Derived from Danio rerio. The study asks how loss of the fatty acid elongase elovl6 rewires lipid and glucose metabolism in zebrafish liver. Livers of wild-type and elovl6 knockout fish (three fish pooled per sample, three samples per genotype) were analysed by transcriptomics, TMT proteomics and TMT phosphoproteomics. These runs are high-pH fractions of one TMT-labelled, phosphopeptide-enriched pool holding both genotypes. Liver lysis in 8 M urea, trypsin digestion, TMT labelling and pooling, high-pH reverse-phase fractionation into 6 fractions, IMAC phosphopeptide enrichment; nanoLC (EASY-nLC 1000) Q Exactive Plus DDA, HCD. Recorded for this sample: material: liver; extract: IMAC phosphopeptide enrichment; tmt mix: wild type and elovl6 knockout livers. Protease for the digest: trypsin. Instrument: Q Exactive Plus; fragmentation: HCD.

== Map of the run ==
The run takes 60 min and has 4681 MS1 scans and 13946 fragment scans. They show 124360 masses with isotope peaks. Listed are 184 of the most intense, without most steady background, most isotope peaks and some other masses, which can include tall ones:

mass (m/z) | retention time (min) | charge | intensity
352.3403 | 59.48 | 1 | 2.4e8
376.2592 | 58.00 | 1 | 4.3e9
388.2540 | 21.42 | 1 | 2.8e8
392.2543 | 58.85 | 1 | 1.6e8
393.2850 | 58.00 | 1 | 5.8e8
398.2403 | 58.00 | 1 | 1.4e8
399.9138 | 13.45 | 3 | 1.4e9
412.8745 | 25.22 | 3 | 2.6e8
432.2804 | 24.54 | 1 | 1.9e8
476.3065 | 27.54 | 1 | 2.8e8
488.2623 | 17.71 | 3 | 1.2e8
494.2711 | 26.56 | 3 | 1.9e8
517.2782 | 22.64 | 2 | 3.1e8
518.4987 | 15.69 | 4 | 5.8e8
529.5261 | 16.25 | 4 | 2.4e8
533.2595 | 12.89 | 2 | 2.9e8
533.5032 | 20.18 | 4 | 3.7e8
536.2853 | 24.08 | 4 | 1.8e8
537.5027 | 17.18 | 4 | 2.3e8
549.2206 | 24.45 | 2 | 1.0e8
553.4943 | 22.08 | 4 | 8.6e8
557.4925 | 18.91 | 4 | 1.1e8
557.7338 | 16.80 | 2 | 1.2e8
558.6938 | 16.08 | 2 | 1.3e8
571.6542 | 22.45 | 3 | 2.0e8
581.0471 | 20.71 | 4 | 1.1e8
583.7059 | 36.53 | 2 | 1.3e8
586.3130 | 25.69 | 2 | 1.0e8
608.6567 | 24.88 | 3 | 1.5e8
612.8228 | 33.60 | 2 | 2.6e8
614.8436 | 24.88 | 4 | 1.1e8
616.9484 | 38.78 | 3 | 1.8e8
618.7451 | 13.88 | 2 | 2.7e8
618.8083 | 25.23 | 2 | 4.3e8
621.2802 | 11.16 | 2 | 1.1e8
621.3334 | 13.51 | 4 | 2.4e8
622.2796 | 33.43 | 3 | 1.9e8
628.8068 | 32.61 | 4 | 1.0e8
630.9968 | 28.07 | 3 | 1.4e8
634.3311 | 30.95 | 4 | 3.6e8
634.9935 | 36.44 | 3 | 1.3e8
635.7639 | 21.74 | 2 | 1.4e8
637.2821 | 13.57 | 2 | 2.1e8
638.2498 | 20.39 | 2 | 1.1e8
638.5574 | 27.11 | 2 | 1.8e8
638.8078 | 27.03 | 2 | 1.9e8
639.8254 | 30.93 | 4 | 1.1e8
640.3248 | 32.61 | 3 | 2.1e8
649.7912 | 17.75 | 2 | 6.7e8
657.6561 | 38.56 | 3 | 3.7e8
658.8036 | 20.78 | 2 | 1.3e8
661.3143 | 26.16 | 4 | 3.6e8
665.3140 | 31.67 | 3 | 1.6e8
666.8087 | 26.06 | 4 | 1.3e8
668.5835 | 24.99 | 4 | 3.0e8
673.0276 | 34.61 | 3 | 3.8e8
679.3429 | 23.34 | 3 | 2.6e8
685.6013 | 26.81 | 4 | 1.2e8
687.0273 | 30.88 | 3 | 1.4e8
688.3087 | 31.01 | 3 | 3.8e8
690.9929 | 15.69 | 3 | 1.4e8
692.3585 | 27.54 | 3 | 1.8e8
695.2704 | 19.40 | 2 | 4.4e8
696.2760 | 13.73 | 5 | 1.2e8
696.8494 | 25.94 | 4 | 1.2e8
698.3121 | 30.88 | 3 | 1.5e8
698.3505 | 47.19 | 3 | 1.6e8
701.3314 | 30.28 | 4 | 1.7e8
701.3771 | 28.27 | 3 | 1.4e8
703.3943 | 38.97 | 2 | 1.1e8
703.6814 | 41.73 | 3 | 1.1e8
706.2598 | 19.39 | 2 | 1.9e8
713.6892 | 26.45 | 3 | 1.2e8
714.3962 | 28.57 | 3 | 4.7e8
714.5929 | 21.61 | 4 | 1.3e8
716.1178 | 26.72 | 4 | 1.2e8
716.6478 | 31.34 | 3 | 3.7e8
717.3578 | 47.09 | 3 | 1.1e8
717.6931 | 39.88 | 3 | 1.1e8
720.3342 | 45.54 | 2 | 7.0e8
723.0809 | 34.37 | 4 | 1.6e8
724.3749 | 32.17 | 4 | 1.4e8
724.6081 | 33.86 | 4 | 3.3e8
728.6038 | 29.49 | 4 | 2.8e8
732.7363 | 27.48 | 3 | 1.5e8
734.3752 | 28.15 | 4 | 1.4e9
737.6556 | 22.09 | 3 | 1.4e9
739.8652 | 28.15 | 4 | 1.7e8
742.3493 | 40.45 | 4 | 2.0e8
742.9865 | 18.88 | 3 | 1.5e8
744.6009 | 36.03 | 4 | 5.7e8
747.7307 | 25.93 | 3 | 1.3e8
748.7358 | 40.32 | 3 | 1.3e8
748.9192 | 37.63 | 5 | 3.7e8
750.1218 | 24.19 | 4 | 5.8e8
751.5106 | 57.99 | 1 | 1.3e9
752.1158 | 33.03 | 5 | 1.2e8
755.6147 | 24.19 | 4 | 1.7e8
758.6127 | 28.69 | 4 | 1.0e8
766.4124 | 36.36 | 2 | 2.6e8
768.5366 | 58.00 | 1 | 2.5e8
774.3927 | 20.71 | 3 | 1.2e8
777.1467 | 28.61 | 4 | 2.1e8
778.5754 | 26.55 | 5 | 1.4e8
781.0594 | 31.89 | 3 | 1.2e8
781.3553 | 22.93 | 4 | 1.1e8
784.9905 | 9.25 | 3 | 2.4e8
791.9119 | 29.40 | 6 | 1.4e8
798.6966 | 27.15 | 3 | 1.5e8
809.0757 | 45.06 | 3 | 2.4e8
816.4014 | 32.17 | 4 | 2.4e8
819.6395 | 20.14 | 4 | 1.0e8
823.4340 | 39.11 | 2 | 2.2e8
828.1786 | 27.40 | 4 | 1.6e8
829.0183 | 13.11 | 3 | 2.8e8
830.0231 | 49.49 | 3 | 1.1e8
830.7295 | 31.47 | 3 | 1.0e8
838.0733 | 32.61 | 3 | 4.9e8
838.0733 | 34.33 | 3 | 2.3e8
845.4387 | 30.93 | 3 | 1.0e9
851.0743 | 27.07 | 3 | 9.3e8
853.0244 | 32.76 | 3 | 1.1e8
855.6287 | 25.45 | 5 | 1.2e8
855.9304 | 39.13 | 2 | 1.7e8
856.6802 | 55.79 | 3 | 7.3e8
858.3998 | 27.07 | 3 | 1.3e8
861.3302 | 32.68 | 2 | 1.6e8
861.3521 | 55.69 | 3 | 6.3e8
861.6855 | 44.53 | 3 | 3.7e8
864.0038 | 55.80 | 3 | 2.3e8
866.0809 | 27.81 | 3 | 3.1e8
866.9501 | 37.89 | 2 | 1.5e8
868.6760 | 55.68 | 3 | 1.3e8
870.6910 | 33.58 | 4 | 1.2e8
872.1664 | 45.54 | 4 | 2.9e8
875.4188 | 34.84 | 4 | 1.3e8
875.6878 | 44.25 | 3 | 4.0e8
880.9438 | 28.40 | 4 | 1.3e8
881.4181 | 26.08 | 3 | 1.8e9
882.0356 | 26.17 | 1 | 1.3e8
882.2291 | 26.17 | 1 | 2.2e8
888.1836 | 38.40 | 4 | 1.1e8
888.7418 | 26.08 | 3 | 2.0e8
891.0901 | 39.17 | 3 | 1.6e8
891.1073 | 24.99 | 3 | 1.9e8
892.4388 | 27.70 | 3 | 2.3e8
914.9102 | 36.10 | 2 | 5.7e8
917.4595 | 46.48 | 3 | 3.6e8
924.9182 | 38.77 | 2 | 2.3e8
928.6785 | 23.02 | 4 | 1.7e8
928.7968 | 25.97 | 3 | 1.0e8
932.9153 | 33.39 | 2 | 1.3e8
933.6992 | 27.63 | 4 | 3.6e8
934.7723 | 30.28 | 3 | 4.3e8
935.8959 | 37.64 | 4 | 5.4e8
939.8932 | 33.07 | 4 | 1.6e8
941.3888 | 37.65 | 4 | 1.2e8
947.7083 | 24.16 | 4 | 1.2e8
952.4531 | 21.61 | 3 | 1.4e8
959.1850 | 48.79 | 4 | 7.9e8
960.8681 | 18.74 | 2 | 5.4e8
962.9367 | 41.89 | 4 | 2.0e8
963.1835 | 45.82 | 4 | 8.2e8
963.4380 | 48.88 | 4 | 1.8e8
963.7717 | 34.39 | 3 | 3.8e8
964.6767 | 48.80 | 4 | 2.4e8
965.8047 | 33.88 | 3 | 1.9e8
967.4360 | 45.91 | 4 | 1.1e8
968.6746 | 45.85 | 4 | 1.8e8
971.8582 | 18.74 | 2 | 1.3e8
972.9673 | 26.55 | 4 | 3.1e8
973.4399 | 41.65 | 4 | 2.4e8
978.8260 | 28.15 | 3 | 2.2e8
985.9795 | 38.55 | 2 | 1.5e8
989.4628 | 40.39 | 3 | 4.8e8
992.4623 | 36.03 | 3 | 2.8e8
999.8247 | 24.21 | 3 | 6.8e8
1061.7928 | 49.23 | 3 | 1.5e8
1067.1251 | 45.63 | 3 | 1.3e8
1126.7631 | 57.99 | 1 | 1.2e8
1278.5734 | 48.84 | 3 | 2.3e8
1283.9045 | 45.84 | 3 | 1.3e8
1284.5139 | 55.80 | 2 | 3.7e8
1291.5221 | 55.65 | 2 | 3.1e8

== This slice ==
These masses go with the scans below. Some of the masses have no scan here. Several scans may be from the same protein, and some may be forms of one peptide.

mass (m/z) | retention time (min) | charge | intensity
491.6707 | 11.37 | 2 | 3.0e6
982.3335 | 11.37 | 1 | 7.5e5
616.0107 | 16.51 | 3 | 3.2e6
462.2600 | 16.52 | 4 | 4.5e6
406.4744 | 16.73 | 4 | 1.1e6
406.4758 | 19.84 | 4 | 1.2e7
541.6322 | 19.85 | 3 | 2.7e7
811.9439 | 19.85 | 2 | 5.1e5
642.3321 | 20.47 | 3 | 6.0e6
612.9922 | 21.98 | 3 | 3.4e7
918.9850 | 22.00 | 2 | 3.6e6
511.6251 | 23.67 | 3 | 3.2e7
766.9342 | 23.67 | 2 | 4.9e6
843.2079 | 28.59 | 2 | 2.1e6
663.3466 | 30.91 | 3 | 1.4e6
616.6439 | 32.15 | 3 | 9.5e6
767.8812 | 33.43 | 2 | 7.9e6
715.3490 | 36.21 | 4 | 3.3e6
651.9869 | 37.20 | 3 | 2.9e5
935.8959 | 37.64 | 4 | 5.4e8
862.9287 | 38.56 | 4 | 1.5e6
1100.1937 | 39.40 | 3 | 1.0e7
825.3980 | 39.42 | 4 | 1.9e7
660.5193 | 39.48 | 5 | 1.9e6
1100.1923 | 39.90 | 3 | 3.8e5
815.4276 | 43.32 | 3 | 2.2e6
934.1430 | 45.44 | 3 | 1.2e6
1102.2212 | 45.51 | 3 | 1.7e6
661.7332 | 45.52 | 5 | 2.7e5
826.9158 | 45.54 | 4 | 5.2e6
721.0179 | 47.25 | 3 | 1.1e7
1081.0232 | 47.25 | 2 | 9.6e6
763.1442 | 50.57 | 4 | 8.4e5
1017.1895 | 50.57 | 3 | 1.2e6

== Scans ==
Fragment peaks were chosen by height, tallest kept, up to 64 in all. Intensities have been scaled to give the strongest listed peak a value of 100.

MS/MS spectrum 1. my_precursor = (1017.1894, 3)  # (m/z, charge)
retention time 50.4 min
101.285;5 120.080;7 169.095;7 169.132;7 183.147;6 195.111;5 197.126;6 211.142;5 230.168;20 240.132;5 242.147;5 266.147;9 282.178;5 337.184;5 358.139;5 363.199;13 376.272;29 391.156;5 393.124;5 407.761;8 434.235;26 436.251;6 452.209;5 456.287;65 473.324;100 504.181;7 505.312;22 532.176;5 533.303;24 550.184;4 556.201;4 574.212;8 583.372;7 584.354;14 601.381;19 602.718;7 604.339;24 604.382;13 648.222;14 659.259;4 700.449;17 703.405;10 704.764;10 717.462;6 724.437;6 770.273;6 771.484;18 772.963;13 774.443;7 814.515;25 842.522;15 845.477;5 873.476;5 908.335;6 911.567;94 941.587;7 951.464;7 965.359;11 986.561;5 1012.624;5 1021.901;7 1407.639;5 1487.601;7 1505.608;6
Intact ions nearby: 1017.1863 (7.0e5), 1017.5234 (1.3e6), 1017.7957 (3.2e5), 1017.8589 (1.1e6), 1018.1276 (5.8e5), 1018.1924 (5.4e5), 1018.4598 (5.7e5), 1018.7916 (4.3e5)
Ranked matches:
* [TMT6plex]-RSPSHEEYC[Carbamidomethyl]IM[Oxidation]FENLPPLVEK[TMT6plex]: 90%
Peak labels:
y1 376.272
y2 505.312
y3 604.382
y4 717.462
y5 814.515
y5(2+) 407.761
y6 911.567
y6(2+) 456.287
internal FEN 391.156
F immonium 120.080
tag ion 230.168

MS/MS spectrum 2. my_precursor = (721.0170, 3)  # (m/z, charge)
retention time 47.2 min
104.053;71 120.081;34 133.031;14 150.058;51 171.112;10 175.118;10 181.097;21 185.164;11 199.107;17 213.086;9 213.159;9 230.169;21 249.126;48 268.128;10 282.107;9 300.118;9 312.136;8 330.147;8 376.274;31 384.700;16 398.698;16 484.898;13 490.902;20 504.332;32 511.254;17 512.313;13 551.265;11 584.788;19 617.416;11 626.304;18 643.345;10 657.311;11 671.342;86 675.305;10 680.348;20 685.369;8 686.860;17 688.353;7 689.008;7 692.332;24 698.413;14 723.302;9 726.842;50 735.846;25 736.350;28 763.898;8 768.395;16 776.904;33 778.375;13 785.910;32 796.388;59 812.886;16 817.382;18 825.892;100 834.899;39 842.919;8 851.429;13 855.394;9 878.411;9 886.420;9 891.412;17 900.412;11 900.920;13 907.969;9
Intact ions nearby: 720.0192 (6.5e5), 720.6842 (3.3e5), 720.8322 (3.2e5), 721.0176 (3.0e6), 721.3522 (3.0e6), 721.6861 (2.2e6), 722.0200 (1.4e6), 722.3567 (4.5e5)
Ranked matches:
* [TMT6plex]-RGS[Phospho]SVPQFTNSPTMIVM: 50%
* [TMT6plex]-RGSS[Phospho]VPQFTNSPTMIVM: 45%
Localization is not certain.
Peak labels for the leading candidate:
y1 150.058
y2 249.126
y7 778.375
b5 796.388
b5(2+) 398.698
b7(2+) 511.254
b8(2+) 584.788
b10(2+) 692.332
b11(2+) 735.846
b13(2+) 834.899
b14(2+) 900.412
b3-H3PO4 512.313
b5-H3PO4 698.413
b9-H2O(2+) 626.304
b10-H3PO4(2+) 643.345
b11-H3PO4(2+) 686.860
b11-H2O(2+) 726.842
b13-H3PO4(2+) 785.910
b13-H2O(2+) 825.892
b14-H3PO4(2+) 851.429
b14-H2O(2+) 891.412
b15-H3PO4(2+) 907.969
a5 768.395
precursor-H3PO4(3+) 688.353
internal PT-CO 171.112
internal PT-H2O 181.097
internal IV-CO 185.164
internal PT 199.107
internal IV 213.159
internal PTM-H2O 312.136
internal PTM 330.147
internal PQFTNS 675.305
M immonium 104.053
F immonium 120.081
tag ion 230.169
b11(2+)+i 736.350
b14(2+)+i 900.920

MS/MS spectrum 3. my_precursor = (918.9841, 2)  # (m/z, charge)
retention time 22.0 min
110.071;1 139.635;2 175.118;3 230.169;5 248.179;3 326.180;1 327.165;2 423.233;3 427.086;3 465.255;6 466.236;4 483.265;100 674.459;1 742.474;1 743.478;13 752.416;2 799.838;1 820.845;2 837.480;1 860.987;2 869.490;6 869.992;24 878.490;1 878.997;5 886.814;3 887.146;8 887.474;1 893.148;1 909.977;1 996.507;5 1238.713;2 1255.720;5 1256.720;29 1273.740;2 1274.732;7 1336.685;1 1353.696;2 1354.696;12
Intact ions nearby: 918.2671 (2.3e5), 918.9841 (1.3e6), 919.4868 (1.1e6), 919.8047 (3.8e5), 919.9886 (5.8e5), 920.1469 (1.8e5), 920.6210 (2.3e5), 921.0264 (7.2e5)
Ranked matches:
* [TMT6plex]-SK[TMT6plex]S[Phospho]PISTDPPGGR: 90%
Peak labels:
y1 175.118
y5 483.265
y10 996.507
b2 674.459
b8 1354.696
y5-NH3 466.236
b3-H3PO4 743.478
b8-H3PO4 1256.720
b8-H2O 1336.685
precursor-H3PO4(2+) 869.992
precursor-H2O(2+) 909.977
tag ion 230.169

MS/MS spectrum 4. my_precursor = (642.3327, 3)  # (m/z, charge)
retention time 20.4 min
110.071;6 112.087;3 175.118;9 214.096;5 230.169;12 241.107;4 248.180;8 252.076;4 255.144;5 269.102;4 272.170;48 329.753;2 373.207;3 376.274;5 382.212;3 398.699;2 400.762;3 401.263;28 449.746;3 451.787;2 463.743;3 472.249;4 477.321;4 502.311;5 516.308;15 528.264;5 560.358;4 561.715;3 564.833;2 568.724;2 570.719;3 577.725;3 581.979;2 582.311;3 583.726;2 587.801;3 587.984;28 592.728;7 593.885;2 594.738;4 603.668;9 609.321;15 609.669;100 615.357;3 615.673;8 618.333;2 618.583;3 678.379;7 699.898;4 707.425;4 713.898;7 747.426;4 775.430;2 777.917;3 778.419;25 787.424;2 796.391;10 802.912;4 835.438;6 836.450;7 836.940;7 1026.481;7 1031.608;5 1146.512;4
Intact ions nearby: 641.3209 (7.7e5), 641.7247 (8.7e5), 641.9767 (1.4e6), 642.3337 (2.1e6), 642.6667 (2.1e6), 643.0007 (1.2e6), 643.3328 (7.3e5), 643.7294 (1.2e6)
Ranked matches:
* [TMT6plex]-K[TMT6plex]VDTEPTGS[Phospho]AEPR: 90%
* [TMT6plex]-K[TMT6plex]VDTEPT[Phospho]GSAEPR: 5%
Localization is not certain.
Peak labels for the leading candidate:
y1 175.118
y2 272.170
y4 472.249
b3(2+) 401.263
b4(2+) 451.787
b5 1031.608
b5(2+) 516.308
b6(2+) 564.833
b7(2+) 615.357
y2-NH3 255.144
y8-H3PO4 796.391
y8-H3PO4(2+) 398.699
y10-H3PO4 1026.481
b9-H3PO4(2+) 678.379
b10-H3PO4(2+) 713.898
b11-H3PO4(2+) 778.419
precursor-H3PO4(3+) 609.669
R-NH3 immonium 112.087
tag ion 230.169

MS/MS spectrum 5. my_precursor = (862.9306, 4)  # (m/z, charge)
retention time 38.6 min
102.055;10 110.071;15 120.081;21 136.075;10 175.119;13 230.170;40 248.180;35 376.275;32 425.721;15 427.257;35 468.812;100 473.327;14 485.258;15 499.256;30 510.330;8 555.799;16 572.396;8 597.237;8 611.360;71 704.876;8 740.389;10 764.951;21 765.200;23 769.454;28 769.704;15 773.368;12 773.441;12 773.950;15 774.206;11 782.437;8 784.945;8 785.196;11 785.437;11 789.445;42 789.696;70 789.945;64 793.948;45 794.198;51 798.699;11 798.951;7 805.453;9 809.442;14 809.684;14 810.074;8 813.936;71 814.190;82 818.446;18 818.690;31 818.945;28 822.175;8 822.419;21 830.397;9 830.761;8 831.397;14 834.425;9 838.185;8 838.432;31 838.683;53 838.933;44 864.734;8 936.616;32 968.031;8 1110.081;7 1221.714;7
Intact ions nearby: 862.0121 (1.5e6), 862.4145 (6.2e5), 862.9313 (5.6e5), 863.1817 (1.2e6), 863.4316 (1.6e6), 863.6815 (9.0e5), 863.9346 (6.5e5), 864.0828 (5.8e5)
Ranked matches:
* [TMT6plex]-S[Phospho]SLRPTPVATPSAS[Phospho]PGRS[Phospho]IT[Phospho]PPLRPK[TMT6plex]: 30%
* [TMT6plex]-SS[Phospho]LRPTPVATPSAS[Phospho]PGRS[Phospho]IT[Phospho]PPLRPK[TMT6plex]: 30%
* [TMT6plex]-SSLRPT[Phospho]PVATPSAS[Phospho]PGRS[Phospho]IT[Phospho]PPLRPK[TMT6plex]: 10%
* [TMT6plex]-S[Phospho]SLRPTPVATPS[Phospho]ASPGRS[Phospho]IT[Phospho]PPLRPK[TMT6plex]: 5%
Localization is not certain.
Peak labels for the leading candidate:
y1 376.275
y2 473.327
y6 936.616
y6(2+) 468.812
b5(2+) 425.721
y7-H3PO4(2+) 510.330
y12-H3PO4(2+) 805.453
b6-H3PO4(2+) 427.257
b10-H3PO4 1221.714
b10-H3PO4(2+) 611.360
b14-H3PO4(2+) 822.419
precursor-H3PO4(4+) 838.432
tag ion 230.170
precursor-H3PO4(4+)+i 838.683
precursor-H3PO4(4+)+2i 838.933

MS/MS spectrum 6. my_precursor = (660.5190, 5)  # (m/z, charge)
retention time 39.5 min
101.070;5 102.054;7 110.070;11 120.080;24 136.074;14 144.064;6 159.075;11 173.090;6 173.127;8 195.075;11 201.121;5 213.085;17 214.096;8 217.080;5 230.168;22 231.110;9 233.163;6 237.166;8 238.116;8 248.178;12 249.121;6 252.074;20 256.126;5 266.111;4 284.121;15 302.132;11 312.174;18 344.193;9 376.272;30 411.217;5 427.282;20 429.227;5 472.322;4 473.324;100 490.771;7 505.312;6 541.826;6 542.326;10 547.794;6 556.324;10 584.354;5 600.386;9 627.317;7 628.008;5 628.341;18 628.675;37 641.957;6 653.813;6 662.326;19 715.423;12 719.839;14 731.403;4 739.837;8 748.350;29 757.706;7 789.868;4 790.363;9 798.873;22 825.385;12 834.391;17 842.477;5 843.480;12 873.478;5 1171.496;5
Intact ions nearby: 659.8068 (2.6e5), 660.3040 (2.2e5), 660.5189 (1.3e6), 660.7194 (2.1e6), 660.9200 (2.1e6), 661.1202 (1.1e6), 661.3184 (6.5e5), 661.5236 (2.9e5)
Ranked matches:
* [Acetyl]-TSAES[Phospho]K[TMT6plex]SELFTVATGDGGDNHQNQPK[TMT6plex]: 60%
* [Acetyl]-TS[Phospho]AESK[TMT6plex]SELFTVATGDGGDNHQNQPK[TMT6plex]: 25%
* [Acetyl]-TSAESK[TMT6plex]S[Phospho]ELFTVATGDGGDNHQNQPK[TMT6plex]: 15%
Localization is not certain.
Peak labels for the leading candidate:
y1 376.272
y2 473.324
y2(2+) 237.166
y4 715.423
y5 843.480
y6(2+) 490.771
y7(2+) 547.794
y10(2+) 662.326
y11(2+) 719.839
y12(2+) 748.350
y13(2+) 798.873
y14(2+) 834.391
b1 144.064
b3 302.132
b8 1171.496
y3-NH3 584.354
y10-NH3(2+) 653.813
y12-NH3(2+) 739.837
y13-H2O(2+) 789.868
y13-NH3(2+) 790.363
y14-H2O(2+) 825.385
b2-H2O 213.085
b3-H2O 284.121
b6-H3PO4(2+) 429.227
internal SA 159.075
internal AT 173.090
internal TV-CO 173.127
internal TV 201.121
internal SE 217.080
internal FT-H2O 231.110
internal FT 249.121
Q immonium 101.070
E immonium 102.054
H immonium 110.070
F immonium 120.080
tag ion 230.168

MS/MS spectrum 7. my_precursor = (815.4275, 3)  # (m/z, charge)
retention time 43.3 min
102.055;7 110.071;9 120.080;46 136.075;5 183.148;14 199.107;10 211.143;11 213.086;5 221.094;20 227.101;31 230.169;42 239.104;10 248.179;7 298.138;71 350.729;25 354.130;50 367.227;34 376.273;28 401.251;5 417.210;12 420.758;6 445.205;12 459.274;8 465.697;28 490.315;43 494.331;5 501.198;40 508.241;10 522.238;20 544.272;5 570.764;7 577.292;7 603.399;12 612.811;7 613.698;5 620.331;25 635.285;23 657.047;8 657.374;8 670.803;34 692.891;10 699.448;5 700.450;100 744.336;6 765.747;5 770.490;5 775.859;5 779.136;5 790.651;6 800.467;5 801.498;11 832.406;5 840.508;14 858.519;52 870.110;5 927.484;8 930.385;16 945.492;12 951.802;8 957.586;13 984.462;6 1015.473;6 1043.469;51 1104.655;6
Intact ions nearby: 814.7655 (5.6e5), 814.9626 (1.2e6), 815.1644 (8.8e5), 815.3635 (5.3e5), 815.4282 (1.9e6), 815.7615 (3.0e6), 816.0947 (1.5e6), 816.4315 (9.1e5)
Ranked matches:
* [TMT6plex]-HPSS[Phospho]PDLPEAFVGTPINK[TMT6plex]: 80%
* [TMT6plex]-HPS[Phospho]SPDLPEAFVGTPINK[TMT6plex]: 20%
Localization is not certain.
Peak labels for the leading candidate:
y1 376.273
y2 490.315
y3 603.399
y4 700.450
y4(2+) 350.729
y5 801.498
y5(2+) 401.251
y6 858.519
y7 957.586
y8 1104.655
b1 367.227
b6 930.385
b6(2+) 465.697
b7 1043.469
b7(2+) 522.238
b8(2+) 570.764
b9(2+) 635.285
b10(2+) 670.803
b11(2+) 744.336
y6-H2O 840.508
y6-H2O(2+) 420.758
b4-H3PO4 620.331
b6-H3PO4 832.406
b7-H3PO4 945.492
a7 1015.473
internal LP-CO 183.148
internal TP 199.107
internal LP 211.143
internal PD 213.086
internal PE 227.101
internal PEA 298.138
internal PEAF 445.205
internal PEAFV 544.272
E immonium 102.055
H immonium 110.071
F immonium 120.080
tag ion 230.169

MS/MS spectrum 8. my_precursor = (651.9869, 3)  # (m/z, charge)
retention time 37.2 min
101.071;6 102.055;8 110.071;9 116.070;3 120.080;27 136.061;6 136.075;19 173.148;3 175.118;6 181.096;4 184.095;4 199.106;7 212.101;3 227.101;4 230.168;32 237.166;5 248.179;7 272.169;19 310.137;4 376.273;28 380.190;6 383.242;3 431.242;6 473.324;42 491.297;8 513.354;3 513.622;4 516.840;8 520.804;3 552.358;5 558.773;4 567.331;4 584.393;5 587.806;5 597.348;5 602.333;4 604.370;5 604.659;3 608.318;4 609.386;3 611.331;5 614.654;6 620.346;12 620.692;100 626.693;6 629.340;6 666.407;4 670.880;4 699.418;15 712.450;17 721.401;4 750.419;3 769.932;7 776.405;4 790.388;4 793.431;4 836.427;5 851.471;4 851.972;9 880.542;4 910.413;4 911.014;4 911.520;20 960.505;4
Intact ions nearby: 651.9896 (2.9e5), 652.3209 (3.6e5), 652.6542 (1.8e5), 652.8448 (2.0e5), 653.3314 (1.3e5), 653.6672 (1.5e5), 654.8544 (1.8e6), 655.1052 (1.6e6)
Ranked matches:
* [TMT6plex]-SVM[Oxidation]MDTYQS[Phospho]LPK[TMT6plex]: 40%
* [TMT6plex]-SVMM[Oxidation]DTYQS[Phospho]LPK[TMT6plex]: 35%
* [TMT6plex]-SVMM[Oxidation]DTY[Phospho]QSLPK[TMT6plex]: 10%
Localization is not certain.
Peak labels for the leading candidate:
y1 376.273
y2 473.324
y2(2+) 237.166
b6 910.413
Q immonium 101.071
Y immonium 136.075
tag ion 230.168

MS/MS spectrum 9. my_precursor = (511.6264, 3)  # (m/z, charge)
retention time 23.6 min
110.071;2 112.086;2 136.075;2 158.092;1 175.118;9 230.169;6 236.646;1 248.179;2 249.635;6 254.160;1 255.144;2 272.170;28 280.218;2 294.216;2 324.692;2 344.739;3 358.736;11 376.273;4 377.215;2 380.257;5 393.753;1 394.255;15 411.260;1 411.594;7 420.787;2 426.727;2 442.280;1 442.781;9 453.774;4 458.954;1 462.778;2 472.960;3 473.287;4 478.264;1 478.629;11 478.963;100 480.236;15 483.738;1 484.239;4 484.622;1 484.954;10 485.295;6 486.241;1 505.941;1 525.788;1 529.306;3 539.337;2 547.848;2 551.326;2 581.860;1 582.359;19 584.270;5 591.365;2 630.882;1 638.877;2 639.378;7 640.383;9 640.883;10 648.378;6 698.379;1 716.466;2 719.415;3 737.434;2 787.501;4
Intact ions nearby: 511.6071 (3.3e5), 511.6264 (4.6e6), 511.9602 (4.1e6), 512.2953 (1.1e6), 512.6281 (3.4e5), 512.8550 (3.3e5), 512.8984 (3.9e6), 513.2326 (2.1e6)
Ranked matches:
* [TMT6plex]-K[TMT6plex]EAPPLS[Phospho]PR: 99%
Peak labels:
y1 175.118
y2 272.170
b1(2+) 294.216
b2 716.466
b2(2+) 358.736
b3 787.501
b3(2+) 394.255
b4(2+) 442.781
b6(2+) 547.848
y1-NH3 158.092
y2-H2O 254.160
y2-NH3 255.144
y5-H3PO4 551.326
y6-H3PO4 648.378
y6-H3PO4(2+) 324.692
y7-H3PO4 719.415
b6-NH3(2+) 539.337
b7-H3PO4(2+) 582.359
b8-H3PO4(2+) 630.882
precursor-H3PO4(3+) 478.963
precursor-NH3(3+) 505.941
R-NH3 immonium 112.086
tag ion 230.169

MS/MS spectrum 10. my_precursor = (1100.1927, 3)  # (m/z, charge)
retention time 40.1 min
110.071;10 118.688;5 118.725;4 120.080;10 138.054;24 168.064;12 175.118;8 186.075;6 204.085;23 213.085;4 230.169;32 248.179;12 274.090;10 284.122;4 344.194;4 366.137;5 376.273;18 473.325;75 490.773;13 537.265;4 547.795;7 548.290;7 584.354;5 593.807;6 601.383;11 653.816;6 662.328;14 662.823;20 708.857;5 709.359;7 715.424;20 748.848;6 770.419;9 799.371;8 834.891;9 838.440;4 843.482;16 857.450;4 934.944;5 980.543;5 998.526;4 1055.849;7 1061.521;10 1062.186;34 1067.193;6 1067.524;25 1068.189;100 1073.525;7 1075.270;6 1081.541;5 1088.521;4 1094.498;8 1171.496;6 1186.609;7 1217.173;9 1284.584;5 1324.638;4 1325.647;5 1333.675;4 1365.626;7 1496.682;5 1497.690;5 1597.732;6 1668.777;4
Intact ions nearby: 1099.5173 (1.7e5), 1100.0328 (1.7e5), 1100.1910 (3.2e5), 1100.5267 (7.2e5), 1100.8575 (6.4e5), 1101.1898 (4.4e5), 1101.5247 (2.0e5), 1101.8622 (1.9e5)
Ranked matches:
* [Acetyl]-TS[Phospho]AESK[TMT6plex]SELFTVATGDGGDNHQNQPK[TMT6plex]: 40%
* [Acetyl]-T[Phospho]SAESK[TMT6plex]SELFTVATGDGGDNHQNQPK[TMT6plex]: 35%
* [Acetyl]-TSAES[Phospho]K[TMT6plex]SELFTVATGDGGDNHQNQPK[TMT6plex]: 15%
* [Acetyl]-TSAESK[TMT6plex]S[Phospho]ELFTVATGDGGDNHQNQPK[TMT6plex]: 10%
Localization is not certain.
Peak labels for the leading candidate:
y1 376.273
y2 473.325
y3 601.383
y4 715.424
y5 843.482
y6 980.543
y6(2+) 490.773
y7(2+) 547.795
y10(2+) 662.328
b8 1171.496
b9 1284.584
y3-NH3 584.354
y10-NH3(2+) 653.816
b2-H3PO4 213.085
b3-H3PO4 284.122
b6-H3PO4 857.450
b8-H3PO4 1073.525
b8-H3PO4(2+) 537.265
b9-H3PO4 1186.609
b9-H3PO4(2+) 593.807
b10-H3PO4 1333.675
precursor-H3PO4(3+) 1067.524
H immonium 110.071
F immonium 120.080
tag ion 230.169

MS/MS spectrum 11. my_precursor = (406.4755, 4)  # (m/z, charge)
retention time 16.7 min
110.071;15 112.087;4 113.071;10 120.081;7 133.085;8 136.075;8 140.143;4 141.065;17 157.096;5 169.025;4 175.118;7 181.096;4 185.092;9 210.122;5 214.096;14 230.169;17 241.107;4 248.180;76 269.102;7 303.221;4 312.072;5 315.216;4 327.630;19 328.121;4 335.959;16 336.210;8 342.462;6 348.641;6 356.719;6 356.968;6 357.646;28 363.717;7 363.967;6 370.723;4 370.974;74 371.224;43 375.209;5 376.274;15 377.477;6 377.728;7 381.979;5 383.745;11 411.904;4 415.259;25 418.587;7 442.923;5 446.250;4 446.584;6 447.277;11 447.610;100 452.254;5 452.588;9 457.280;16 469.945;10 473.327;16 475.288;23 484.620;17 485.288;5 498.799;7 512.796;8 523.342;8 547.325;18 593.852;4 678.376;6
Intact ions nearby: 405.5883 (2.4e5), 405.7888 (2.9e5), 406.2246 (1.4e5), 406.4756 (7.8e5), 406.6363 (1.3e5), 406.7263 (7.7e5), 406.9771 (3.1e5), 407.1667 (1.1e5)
Ranked matches:
* [TMT6plex]-TTPT[Phospho]FHRPK[TMT6plex]: 70%
* [TMT6plex]-TT[Phospho]PTFHRPK[TMT6plex]: 10%
* [TMT6plex]-T[Phospho]TPTFHRPK[TMT6plex]: 5%
Localization is not certain.
Peak labels for the leading candidate:
y1 376.274
y2 473.327
y3(2+) 315.216
y4(2+) 383.745
y5(2+) 457.280
y6-H3PO4(2+) 498.799
y7-H3PO4(2+) 547.325
a1 303.221
precursor-H3PO4(4+) 381.979
H immonium 110.071
R-NH3 immonium 112.087
F immonium 120.081
tag ion 230.169

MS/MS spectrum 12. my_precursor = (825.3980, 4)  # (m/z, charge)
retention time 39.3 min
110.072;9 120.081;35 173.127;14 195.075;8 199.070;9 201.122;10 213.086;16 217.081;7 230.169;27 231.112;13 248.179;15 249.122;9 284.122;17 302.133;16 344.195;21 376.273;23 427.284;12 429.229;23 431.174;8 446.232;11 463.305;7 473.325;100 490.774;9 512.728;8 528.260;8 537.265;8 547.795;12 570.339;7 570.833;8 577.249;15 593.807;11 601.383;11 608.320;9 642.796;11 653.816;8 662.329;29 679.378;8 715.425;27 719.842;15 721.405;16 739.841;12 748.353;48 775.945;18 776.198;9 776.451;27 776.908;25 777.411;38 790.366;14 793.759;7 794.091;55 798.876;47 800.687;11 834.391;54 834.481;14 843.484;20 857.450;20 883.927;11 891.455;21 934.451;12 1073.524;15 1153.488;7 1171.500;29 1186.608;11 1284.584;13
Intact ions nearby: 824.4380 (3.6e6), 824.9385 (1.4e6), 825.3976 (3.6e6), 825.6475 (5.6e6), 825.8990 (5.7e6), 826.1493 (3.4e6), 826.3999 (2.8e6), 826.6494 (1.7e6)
Ranked matches:
* [Acetyl]-TSAES[Phospho]K[TMT6plex]SELFTVATGDGGDNHQNQPK[TMT6plex]: 90%
* [Acetyl]-TSAESK[TMT6plex]S[Phospho]ELFTVATGDGGDNHQNQPK[TMT6plex]: 5%
Localization is not certain.
Peak labels for the leading candidate:
y1 376.273
y2 473.325
y3 601.383
y4 715.425
y5 843.484
y6(2+) 490.774
y7(2+) 547.795
y10(2+) 662.329
y11(2+) 719.842
y12(2+) 748.353
y13(2+) 798.876
y14(2+) 834.391
y15(2+) 883.927
y16(2+) 934.451
b3 302.133
b4 431.174
b8 1171.500
b9 1284.584
b9(2+) 642.796
y10-NH3(2+) 653.816
y12-NH3(2+) 739.841
y13-NH3(2+) 790.366
b2-H2O 213.086
b3-H2O 284.122
b6-H3PO4 857.450
b6-H3PO4(2+) 429.229
b7-H2O(2+) 512.728
b8-H3PO4 1073.524
b8-H2O 1153.488
b8-H3PO4(2+) 537.265
b8-H2O(2+) 577.249
b9-H3PO4 1186.608
b9-H3PO4(2+) 593.807
internal TV-CO 173.127
internal SE-H2O 199.070
internal TV 201.122
internal SE 217.081
internal FT-H2O 231.112
internal FT 249.122
H immonium 110.072
F immonium 120.081
tag ion 230.169

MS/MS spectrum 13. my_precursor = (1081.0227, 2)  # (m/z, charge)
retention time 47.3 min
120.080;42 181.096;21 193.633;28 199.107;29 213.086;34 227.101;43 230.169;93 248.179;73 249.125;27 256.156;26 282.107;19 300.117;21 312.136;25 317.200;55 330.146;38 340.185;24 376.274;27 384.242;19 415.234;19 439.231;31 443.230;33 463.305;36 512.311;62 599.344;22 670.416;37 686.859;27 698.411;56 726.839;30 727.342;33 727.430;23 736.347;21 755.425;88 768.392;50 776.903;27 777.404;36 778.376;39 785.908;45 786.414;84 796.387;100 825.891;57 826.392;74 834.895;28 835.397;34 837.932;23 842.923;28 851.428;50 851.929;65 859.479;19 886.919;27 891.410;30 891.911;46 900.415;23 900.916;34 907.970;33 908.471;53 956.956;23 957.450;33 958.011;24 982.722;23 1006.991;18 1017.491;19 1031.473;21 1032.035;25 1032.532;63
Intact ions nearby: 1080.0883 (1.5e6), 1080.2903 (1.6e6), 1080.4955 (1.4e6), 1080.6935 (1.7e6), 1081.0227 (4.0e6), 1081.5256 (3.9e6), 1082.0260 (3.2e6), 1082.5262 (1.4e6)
Ranked matches:
* [TMT6plex]-RGSS[Phospho]VPQFTNSPTMIVM: 35%
* [TMT6plex]-RGS[Phospho]SVPQFTNSPTMIVM: 35%
* [TMT6plex]-RGSSVPQFTNS[Phospho]PTMIVM: 15%
Localization is not certain.
Peak labels for the leading candidate:
y2 249.125
y7 778.376
b5 796.387
b13(2+) 834.895
b14(2+) 900.415
b15(2+) 956.956
b3-H2O 512.311
b4-H3PO4 599.344
b5-H3PO4 698.411
b11-H3PO4(2+) 686.859
b11-H2O(2+) 726.839
b13-H3PO4(2+) 785.908
b13-H2O(2+) 825.891
b14-H3PO4(2+) 851.428
b14-H2O(2+) 891.410
b15-H3PO4(2+) 907.970
a5 768.392
precursor-H3PO4(2+) 1032.035
internal PTM-H2O 312.136
internal PTM 330.146
internal PTMI 443.230
F immonium 120.080
tag ion 230.169
b11-H2O(2+)+i 727.342
b13-H3PO4(2+)+i 786.414
b13-H2O(2+)+i 826.392
b13(2+)+i 835.397
b14-H3PO4(2+)+i 851.929
b14-H2O(2+)+i 891.911
b14(2+)+i 900.916
b15-H3PO4(2+)+i 908.471
b15(2+)+i 957.450

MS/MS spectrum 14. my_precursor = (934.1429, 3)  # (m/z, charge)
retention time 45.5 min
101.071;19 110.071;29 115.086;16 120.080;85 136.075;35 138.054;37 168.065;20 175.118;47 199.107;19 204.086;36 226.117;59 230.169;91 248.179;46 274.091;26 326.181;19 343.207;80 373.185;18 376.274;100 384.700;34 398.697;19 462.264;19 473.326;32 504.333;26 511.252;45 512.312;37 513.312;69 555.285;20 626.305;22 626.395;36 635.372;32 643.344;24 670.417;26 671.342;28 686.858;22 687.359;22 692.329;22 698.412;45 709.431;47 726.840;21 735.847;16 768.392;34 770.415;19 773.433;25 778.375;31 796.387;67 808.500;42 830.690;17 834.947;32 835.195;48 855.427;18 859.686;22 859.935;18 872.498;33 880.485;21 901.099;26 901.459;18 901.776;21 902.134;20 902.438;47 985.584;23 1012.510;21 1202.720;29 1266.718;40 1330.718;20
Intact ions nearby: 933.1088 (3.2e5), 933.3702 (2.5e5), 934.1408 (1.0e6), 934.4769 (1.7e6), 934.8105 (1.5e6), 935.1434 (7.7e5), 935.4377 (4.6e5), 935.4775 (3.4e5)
Ranked matches:
* [TMT6plex]-RGS[Phospho]SVPQFTNSPTM[Oxidation]IVM[Oxidation]IGLPAR: 85%
* [TMT6plex]-RGSS[Phospho]VPQFTNSPTM[Oxidation]IVM[Oxidation]IGLPAR: 10%
Localization is not certain.
Peak labels for the leading candidate:
y1 175.118
y3 343.207
y5 513.312
y6 626.395
y7 773.433
y8 872.498
y9 985.584
y12 1330.718
b5 796.387
b5(2+) 398.697
b7(2+) 511.252
b10(2+) 692.329
b11(2+) 735.847
y3-NH3 326.181
y7-CH4SO 709.431
y8-CH4SO 808.500
y12-CH4SO 1266.718
b3-H3PO4 512.312
b5-H3PO4 698.412
b5-H2O 778.375
b7-H3PO4(2+) 462.264
b9-H2O(2+) 626.305
b10-H3PO4(2+) 643.344
b11-H3PO4(2+) 686.858
b11-H2O(2+) 726.840
a5 768.392
internal PQF 373.185
Q immonium 101.071
F immonium 120.080
tag ion 230.169
b11-H3PO4(2+)+i 687.359

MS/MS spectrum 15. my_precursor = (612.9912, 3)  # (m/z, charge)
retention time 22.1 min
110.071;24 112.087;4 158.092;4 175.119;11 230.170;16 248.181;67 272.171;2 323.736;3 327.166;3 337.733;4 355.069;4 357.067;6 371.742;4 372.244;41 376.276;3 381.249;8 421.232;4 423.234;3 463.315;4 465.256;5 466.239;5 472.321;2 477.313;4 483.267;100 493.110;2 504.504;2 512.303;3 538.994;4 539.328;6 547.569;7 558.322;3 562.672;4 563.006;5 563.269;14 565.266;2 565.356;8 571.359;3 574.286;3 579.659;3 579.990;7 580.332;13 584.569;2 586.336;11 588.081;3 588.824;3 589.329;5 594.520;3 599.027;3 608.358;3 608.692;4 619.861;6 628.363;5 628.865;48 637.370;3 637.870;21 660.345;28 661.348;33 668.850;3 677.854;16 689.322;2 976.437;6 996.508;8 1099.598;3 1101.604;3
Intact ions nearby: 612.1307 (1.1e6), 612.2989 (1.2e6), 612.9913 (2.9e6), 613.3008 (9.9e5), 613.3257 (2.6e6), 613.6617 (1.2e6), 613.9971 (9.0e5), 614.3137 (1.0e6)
The same neutral mass as scan 3, at another charge and at about the same time. Recurring here: that scan's y1, y5 and y10.
Ranked matches:
* [TMT6plex]-SK[TMT6plex]S[Phospho]PISTDPPGGR: 95%
Peak labels:
y1 175.119
y5 483.267
y10 996.508
b2(2+) 337.733
b3(2+) 421.232
b8(2+) 677.854
y1-NH3 158.092
y5-NH3 466.239
b3-H3PO4(2+) 372.244
b5-H3PO4(2+) 477.313
b8-H3PO4(2+) 628.865
b8-H2O(2+) 668.850
precursor-H3PO4(3+) 580.332
R-NH3 immonium 112.087
tag ion 230.170

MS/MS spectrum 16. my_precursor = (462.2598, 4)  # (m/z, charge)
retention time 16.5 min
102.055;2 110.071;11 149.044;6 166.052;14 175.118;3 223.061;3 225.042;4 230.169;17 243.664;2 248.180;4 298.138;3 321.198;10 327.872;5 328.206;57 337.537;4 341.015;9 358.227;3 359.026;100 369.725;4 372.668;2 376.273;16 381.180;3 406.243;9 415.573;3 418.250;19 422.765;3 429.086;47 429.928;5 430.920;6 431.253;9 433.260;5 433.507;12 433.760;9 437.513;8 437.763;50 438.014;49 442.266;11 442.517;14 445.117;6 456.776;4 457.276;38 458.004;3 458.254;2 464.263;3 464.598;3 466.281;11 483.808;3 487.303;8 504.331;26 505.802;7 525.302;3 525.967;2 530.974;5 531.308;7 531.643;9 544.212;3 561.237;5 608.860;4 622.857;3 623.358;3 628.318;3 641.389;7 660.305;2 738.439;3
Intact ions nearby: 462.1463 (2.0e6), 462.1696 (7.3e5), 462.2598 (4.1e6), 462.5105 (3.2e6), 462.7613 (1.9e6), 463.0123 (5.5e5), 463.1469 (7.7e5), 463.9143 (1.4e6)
Ranked matches:
* [TMT6plex]-QEK[TMT6plex]S[Phospho]PPHQK[TMT6plex]: 99%
Peak labels:
y1 376.273
y2 504.331
y3 641.389
y3(2+) 321.198
y4 738.439
y4(2+) 369.725
y5(2+) 418.250
b1 358.227
b3(2+) 422.765
y2-NH3 487.303
b4-H3PO4(2+) 457.276
b5-H3PO4(2+) 505.802
b7-H3PO4(2+) 622.857
precursor-H3PO4(4+) 437.763
precursor-NH3(4+) 458.004
E immonium 102.055
H immonium 110.071
tag ion 230.169
precursor-H3PO4(4+)+i 438.014
precursor-NH3(4+)+i 458.254
b7-H3PO4(2+)+i 623.358

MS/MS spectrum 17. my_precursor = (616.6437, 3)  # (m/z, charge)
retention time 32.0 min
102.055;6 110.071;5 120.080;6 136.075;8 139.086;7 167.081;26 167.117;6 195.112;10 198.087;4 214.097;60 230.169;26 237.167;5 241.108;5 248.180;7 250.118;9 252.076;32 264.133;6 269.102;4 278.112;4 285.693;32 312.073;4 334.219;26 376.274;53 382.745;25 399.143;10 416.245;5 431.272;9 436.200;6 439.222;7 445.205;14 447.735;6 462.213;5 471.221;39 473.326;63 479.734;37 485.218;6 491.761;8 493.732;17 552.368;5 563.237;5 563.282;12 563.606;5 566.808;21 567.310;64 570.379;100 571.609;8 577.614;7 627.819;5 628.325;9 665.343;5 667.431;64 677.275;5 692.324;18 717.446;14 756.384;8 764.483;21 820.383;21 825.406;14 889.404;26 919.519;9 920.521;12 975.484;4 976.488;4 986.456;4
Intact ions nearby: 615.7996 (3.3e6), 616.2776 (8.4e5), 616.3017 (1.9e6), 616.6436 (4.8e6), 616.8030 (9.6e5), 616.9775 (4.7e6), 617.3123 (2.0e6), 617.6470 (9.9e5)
Ranked matches:
* [TMT6plex]-WM[Oxidation]EQS[Phospho]PPPPPK[TMT6plex]: 99%
Peak labels:
y1 376.274
y2 473.326
y2(2+) 237.167
y3 570.379
y3(2+) 285.693
y4 667.431
y4(2+) 334.219
y5 764.483
y5(2+) 382.745
y6(2+) 431.272
b1 416.245
b2 563.282
b3 692.324
b4 820.383
y3-H2O 552.368
b3-CH4SO 628.325
b4-CH4SO 756.384
b5-H3PO4 889.404
b6-H3PO4 986.456
internal PP-CO 167.117
internal PP 195.112
E immonium 102.055
tag ion 230.169

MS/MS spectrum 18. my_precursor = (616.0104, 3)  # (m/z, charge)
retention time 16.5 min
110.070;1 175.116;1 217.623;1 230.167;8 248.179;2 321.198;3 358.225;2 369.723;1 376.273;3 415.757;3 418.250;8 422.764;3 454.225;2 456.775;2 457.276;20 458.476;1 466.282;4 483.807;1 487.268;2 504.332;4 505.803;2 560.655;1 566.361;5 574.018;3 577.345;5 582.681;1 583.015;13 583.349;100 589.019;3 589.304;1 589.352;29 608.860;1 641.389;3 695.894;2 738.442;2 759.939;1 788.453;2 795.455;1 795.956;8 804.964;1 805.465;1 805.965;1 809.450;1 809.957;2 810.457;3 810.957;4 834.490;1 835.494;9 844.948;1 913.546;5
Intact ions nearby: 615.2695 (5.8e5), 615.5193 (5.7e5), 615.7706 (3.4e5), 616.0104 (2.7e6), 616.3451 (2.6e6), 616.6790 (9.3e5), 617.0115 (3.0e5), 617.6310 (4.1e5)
The same neutral mass as scan 16, at another charge and at about the same time. The peaks in common include that scan's b3(2+), y1, y2, y3, y3(2+), y4, y4(2+) and y5(2+).
Ranked matches:
* [TMT6plex]-QEK[TMT6plex]S[Phospho]PPHQK[TMT6plex]: 99%
Peak labels:
y1 376.273
y2 504.332
y3 641.389
y3(2+) 321.198
y4 738.442
y4(2+) 369.723
y5 835.494
y5(2+) 418.250
b1 358.225
b2 487.268
b3(2+) 422.764
b4-H3PO4 913.546
b4-H3PO4(2+) 457.276
b5-H3PO4(2+) 505.803
precursor-H3PO4(3+) 583.349
H immonium 110.070
tag ion 230.167

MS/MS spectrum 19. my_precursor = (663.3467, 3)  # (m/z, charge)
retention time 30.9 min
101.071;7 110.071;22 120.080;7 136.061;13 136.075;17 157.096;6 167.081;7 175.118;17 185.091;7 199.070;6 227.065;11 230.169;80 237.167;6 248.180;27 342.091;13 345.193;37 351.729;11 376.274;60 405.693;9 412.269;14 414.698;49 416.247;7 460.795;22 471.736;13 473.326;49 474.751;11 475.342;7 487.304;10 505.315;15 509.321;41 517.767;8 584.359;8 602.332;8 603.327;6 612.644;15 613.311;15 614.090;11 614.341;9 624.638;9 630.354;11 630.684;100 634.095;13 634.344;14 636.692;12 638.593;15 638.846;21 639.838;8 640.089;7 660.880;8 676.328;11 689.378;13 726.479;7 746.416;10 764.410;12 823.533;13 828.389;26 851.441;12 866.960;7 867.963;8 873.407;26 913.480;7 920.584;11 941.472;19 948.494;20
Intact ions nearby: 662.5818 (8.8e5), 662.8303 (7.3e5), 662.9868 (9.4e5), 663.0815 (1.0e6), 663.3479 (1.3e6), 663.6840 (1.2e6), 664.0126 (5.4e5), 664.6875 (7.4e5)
Ranked matches:
* [TMT6plex]-WMEQS[Phospho]PPPPPK[TMT6plex]R: 99%
Peak labels:
y1 175.118
y4 726.479
y5 823.533
y5(2+) 412.269
y6 920.584
y6(2+) 460.795
y7(2+) 509.321
b1 416.247
b3 676.328
b5-H3PO4 873.407
precursor-H3PO4(3+) 630.684
Q immonium 101.071
tag ion 230.169

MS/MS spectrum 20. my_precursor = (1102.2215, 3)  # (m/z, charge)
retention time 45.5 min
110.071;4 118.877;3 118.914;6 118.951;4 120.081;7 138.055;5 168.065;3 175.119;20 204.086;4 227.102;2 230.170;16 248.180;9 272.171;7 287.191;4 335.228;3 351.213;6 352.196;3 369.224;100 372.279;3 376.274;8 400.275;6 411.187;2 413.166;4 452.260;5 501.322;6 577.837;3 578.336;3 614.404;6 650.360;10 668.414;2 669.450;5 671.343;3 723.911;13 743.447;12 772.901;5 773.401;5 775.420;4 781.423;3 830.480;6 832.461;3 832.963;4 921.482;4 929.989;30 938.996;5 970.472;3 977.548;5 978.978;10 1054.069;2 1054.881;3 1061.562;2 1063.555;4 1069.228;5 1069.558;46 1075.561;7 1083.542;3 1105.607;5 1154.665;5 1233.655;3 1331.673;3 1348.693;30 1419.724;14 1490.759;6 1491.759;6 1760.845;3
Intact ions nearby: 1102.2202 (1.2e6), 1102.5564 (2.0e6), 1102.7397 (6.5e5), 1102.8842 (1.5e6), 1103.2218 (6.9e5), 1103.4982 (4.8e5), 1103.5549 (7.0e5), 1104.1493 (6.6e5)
Ranked matches:
* [TMT6plex]-GLTLESFQQDPAEDATTLNQPLRT[Phospho]PPR: 98%
Peak labels:
y1 175.119
y2 272.171
y3 369.224
y13(2+) 772.901
y17(2+) 978.978
b1 287.191
b2 400.275
b3 501.322
b4 614.404
b5 743.447
b6 830.480
b7 977.548
b8 1105.607
b9 1233.655
b10 1348.693
b14 1760.845
y3-H2O 351.213
y3-NH3 352.196
y4-H3PO4 452.260
y13-H3PO4(2+) 723.911
y14-H3PO4(2+) 781.423
y17-H3PO4(2+) 929.989
y17-NH3(2+) 970.472
b10-NH3 1331.673
b24-H3PO4(2+) 1419.724
a2 372.279
precursor-H3PO4(3+) 1069.558
internal DPAE 413.166
F immonium 120.081
tag ion 230.170
y13(2+)+i 773.401

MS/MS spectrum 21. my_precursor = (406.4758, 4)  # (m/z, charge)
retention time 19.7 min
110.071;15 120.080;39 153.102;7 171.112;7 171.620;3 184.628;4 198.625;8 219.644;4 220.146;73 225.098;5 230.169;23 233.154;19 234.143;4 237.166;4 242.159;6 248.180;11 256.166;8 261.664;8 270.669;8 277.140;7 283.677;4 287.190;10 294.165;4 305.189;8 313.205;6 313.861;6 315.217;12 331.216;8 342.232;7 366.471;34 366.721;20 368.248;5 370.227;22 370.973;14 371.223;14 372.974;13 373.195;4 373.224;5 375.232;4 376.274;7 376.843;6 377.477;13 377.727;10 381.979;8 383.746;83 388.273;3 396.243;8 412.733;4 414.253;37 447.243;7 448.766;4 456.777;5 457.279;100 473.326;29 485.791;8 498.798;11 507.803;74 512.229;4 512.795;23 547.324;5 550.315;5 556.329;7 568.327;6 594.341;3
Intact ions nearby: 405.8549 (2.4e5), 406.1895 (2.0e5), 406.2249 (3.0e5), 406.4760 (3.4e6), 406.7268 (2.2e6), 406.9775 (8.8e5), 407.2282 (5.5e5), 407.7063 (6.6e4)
Ranked matches:
* [TMT6plex]-TT[Phospho]PTFHRPK[TMT6plex]: 90%
* [TMT6plex]-T[Phospho]TPTFHRPK[TMT6plex]: 5%
Localization is not certain.
Peak labels for the leading candidate:
y1 376.274
y2 473.326
y2(2+) 237.166
y3(2+) 315.217
y4(2+) 383.746
y4(3+) 256.166
y5(2+) 457.279
y5(3+) 305.189
y6(2+) 507.803
y7(2+) 556.329
y7(3+) 371.223
b1 331.216
b2 512.229
y4-NH3(2+) 375.232
y5-NH3(2+) 448.766
y6-H2O(2+) 498.798
y7-H2O(2+) 547.324
b2-H3PO4 414.253
precursor-H3PO4(4+) 381.979
internal HR 294.165
H immonium 110.071
F immonium 120.080
tag ion 230.169

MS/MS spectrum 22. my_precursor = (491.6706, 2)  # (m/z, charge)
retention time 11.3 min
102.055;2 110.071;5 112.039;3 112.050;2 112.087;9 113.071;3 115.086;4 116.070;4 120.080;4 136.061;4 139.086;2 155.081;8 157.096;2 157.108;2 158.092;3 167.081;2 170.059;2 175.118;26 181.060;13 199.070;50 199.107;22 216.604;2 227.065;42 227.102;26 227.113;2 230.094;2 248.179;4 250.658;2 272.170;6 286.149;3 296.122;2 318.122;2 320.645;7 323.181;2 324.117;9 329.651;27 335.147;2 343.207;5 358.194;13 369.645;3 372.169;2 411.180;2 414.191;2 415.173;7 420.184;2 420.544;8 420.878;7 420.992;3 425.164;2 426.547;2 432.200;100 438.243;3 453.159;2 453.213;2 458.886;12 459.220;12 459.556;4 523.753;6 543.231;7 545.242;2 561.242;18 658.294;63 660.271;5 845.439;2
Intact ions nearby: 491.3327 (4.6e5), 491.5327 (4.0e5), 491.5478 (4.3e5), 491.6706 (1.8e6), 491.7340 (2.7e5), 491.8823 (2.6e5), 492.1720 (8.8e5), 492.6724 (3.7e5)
Ranked matches:
* [Acetyl]-S[Phospho]DPEPC[Carbamidomethyl]R: 95%
Peak labels:
y1 175.118
y2 335.147
y3 432.200
y4 561.242
y5 658.294
y5(2+) 329.651
y1-H2O 157.108
y1-NH3 158.092
y2-NH3 318.122
y3-H2O 414.191
y3-NH3 415.173
y4-H2O 543.231
y5-H2O(2+) 320.645
b2-H3PO4 227.065
b3-H3PO4 324.117
b4-H3PO4 453.159
internal PE-CO 199.107
internal PE 227.102
E immonium 102.055
R-NH3 immonium 112.087

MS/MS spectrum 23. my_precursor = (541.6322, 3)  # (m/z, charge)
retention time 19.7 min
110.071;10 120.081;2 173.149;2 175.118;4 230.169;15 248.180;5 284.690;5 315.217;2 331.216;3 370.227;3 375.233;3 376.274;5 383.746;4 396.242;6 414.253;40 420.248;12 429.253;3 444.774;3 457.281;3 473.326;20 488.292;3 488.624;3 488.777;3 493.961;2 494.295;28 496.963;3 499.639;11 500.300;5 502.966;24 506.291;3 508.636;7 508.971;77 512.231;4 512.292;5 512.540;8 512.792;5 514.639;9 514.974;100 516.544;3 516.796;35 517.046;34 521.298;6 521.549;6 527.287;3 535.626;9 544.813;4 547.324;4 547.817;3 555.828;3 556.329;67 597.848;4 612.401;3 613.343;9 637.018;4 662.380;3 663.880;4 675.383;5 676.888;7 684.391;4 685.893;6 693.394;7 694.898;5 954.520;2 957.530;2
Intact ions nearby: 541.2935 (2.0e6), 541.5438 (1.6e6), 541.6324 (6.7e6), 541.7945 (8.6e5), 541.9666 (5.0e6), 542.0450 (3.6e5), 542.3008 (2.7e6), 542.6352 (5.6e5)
The same neutral mass as scan 21, at another charge and at about the same time. Shared peaks include that scan's b1, b2, y1, y2, y3(2+), y4(2+), y5(2+) and y7(2+).
Ranked matches:
* [TMT6plex]-TT[Phospho]PTFHRPK[TMT6plex]: 99%
Peak labels:
y1 376.274
y2 473.326
y3(2+) 315.217
y4(2+) 383.746
y5(2+) 457.281
y7(2+) 556.329
b1 331.216
b2 512.231
y3-NH3 612.401
y4-NH3(2+) 375.233
y7-H2O(2+) 547.324
y7-NH3(2+) 547.817
y8-H3PO4(2+) 597.848
b2-H3PO4 414.253
precursor-H3PO4(3+) 508.971
precursor-H2O(3+) 535.626
H immonium 110.071
F immonium 120.081
tag ion 230.169

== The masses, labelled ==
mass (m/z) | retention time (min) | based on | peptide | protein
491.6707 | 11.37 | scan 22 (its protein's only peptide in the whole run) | [Acetyl]-S[Phospho]DPEPC[Carbamidomethyl]R | Uncharacterized protein (A0AC58J4K9) (rests on one peptide)
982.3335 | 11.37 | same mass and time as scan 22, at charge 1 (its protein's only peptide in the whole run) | [Acetyl]-S[Phospho]DPEPC[Carbamidomethyl]R | Uncharacterized protein (A0AC58J4K9) (rests on one peptide)
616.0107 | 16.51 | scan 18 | [TMT6plex]-QEK[TMT6plex]S[Phospho]PPHQK[TMT6plex] | srrm2
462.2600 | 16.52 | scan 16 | [TMT6plex]-QEK[TMT6plex]S[Phospho]PPHQK[TMT6plex] | srrm2
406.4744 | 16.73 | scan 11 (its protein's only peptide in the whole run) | [TMT6plex]-TTPT[Phospho]FHRPK[TMT6plex] (site uncertain) | rpl23a (rests on one peptide)
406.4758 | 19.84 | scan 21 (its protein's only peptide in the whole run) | [TMT6plex]-TT[Phospho]PTFHRPK[TMT6plex] (site uncertain) | rpl23a (rests on one peptide)
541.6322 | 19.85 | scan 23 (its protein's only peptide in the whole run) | [TMT6plex]-TT[Phospho]PTFHRPK[TMT6plex] | rpl23a (rests on one peptide)
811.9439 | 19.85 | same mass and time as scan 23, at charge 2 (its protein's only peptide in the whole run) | [TMT6plex]-TT[Phospho]PTFHRPK[TMT6plex] | rpl23a (rests on one peptide)
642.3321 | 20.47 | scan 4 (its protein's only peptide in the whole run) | [TMT6plex]-K[TMT6plex]VDTEPTGS[Phospho]AEPR (site uncertain) | igfbp2a (rests on one peptide)
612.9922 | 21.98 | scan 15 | [TMT6plex]-SK[TMT6plex]S[Phospho]PISTDPPGGR | srrm2
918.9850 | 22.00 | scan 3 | [TMT6plex]-SK[TMT6plex]S[Phospho]PISTDPPGGR | srrm2
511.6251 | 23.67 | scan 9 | [TMT6plex]-K[TMT6plex]EAPPLS[Phospho]PR | srrm2
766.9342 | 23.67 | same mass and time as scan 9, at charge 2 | [TMT6plex]-K[TMT6plex]EAPPLS[Phospho]PR | srrm2
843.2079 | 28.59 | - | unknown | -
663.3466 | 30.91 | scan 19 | [TMT6plex]-WMEQS[Phospho]PPPPPK[TMT6plex]R | custos
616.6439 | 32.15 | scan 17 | [TMT6plex]-WM[Oxidation]EQS[Phospho]PPPPPK[TMT6plex] | custos
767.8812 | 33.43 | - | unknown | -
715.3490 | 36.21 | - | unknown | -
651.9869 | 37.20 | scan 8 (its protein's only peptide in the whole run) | [TMT6plex]-SVM[Oxidation]MDTYQS[Phospho]LPK[TMT6plex] (site uncertain) | plekha7b (rests on one peptide)
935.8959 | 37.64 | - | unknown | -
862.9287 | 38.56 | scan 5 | [TMT6plex]-S[Phospho]SLRPTPVATPSAS[Phospho]PGRS[Phospho]IT[Phospho]PPLRPK[TMT6plex] (only a guess) | ahctf1, if the peptide is right
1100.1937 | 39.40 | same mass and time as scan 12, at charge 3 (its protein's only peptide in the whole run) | [Acetyl]-TSAES[Phospho]K[TMT6plex]SELFTVATGDGGDNHQNQPK[TMT6plex] (site uncertain) | aqp8a.1 (rests on one peptide)
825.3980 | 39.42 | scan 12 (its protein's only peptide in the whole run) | [Acetyl]-TSAES[Phospho]K[TMT6plex]SELFTVATGDGGDNHQNQPK[TMT6plex] (site uncertain) | aqp8a.1 (rests on one peptide)
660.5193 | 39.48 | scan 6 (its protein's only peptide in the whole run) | [Acetyl]-TSAES[Phospho]K[TMT6plex]SELFTVATGDGGDNHQNQPK[TMT6plex] (site uncertain) | aqp8a.1 (rests on one peptide)
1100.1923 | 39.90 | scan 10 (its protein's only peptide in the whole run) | [Acetyl]-TS[Phospho]AESK[TMT6plex]SELFTVATGDGGDNHQNQPK[TMT6plex] (site uncertain) | aqp8a.1 (rests on one peptide)
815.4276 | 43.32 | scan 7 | [TMT6plex]-HPSS[Phospho]PDLPEAFVGTPINK[TMT6plex] (site uncertain) | ahctf1
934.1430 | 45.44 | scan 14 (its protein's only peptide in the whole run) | [TMT6plex]-RGS[Phospho]SVPQFTNSPTM[Oxidation]IVM[Oxidation]IGLPAR (site uncertain) | si:dkey-96f10.1 (rests on one peptide)
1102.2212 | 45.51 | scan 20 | [TMT6plex]-GLTLESFQQDPAEDATTLNQPLRT[Phospho]PPR | ahctf1
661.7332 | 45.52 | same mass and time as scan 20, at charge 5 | [TMT6plex]-GLTLESFQQDPAEDATTLNQPLRT[Phospho]PPR | ahctf1
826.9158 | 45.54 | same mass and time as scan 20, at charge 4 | [TMT6plex]-GLTLESFQQDPAEDATTLNQPLRT[Phospho]PPR | ahctf1
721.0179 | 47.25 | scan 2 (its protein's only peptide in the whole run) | [TMT6plex]-RGS[Phospho]SVPQFTNSPTMIVM (site uncertain) | si:dkey-96f10.1 (rests on one peptide)
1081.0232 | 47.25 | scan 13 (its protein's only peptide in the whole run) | [TMT6plex]-RGSS[Phospho]VPQFTNSPTMIVM (site uncertain) | si:dkey-96f10.1 (rests on one peptide)
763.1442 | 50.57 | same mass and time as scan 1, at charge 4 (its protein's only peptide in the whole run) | [TMT6plex]-RSPSHEEYC[Carbamidomethyl]IM[Oxidation]FENLPPLVEK[TMT6plex] | rbm12bb (rests on one peptide)
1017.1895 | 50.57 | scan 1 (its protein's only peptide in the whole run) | [TMT6plex]-RSPSHEEYC[Carbamidomethyl]IM[Oxidation]FENLPPLVEK[TMT6plex] | rbm12bb (rests on one peptide)

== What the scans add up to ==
- Scans 2, 13 and 14: 2 peptides of 6-phosphofructo-2-kinase/fructose-2, 6-bisphosphatase isoform X1 (si:dkey-96f10.1, A0A8M1RL50). These scans cover residues 24-46 of its 465 residues.
- Scans 3, 9, 15, 16 and 18: 3 peptides of Serine/arginine repetitive matrix protein 2 isoform X1 (srrm2, A0A8M9PZ27). These scans cover residues 626-634, 864-872 and 1110-1122 of its 1281 residues.
- Scans 7 and 20: 2 peptides of AT hook-containing transcription factor 1 (ahctf1, A0A8N7T6T7). These scans cover residues 1093-1110 and 2217-2243 of its 2527 residues. Scan 5 may belong here too.
- Scans 17 and 19: 2 peptides of Protein CUSTOS (custos, A9C3N6). These scans cover residues 108-119 of its 236 residues.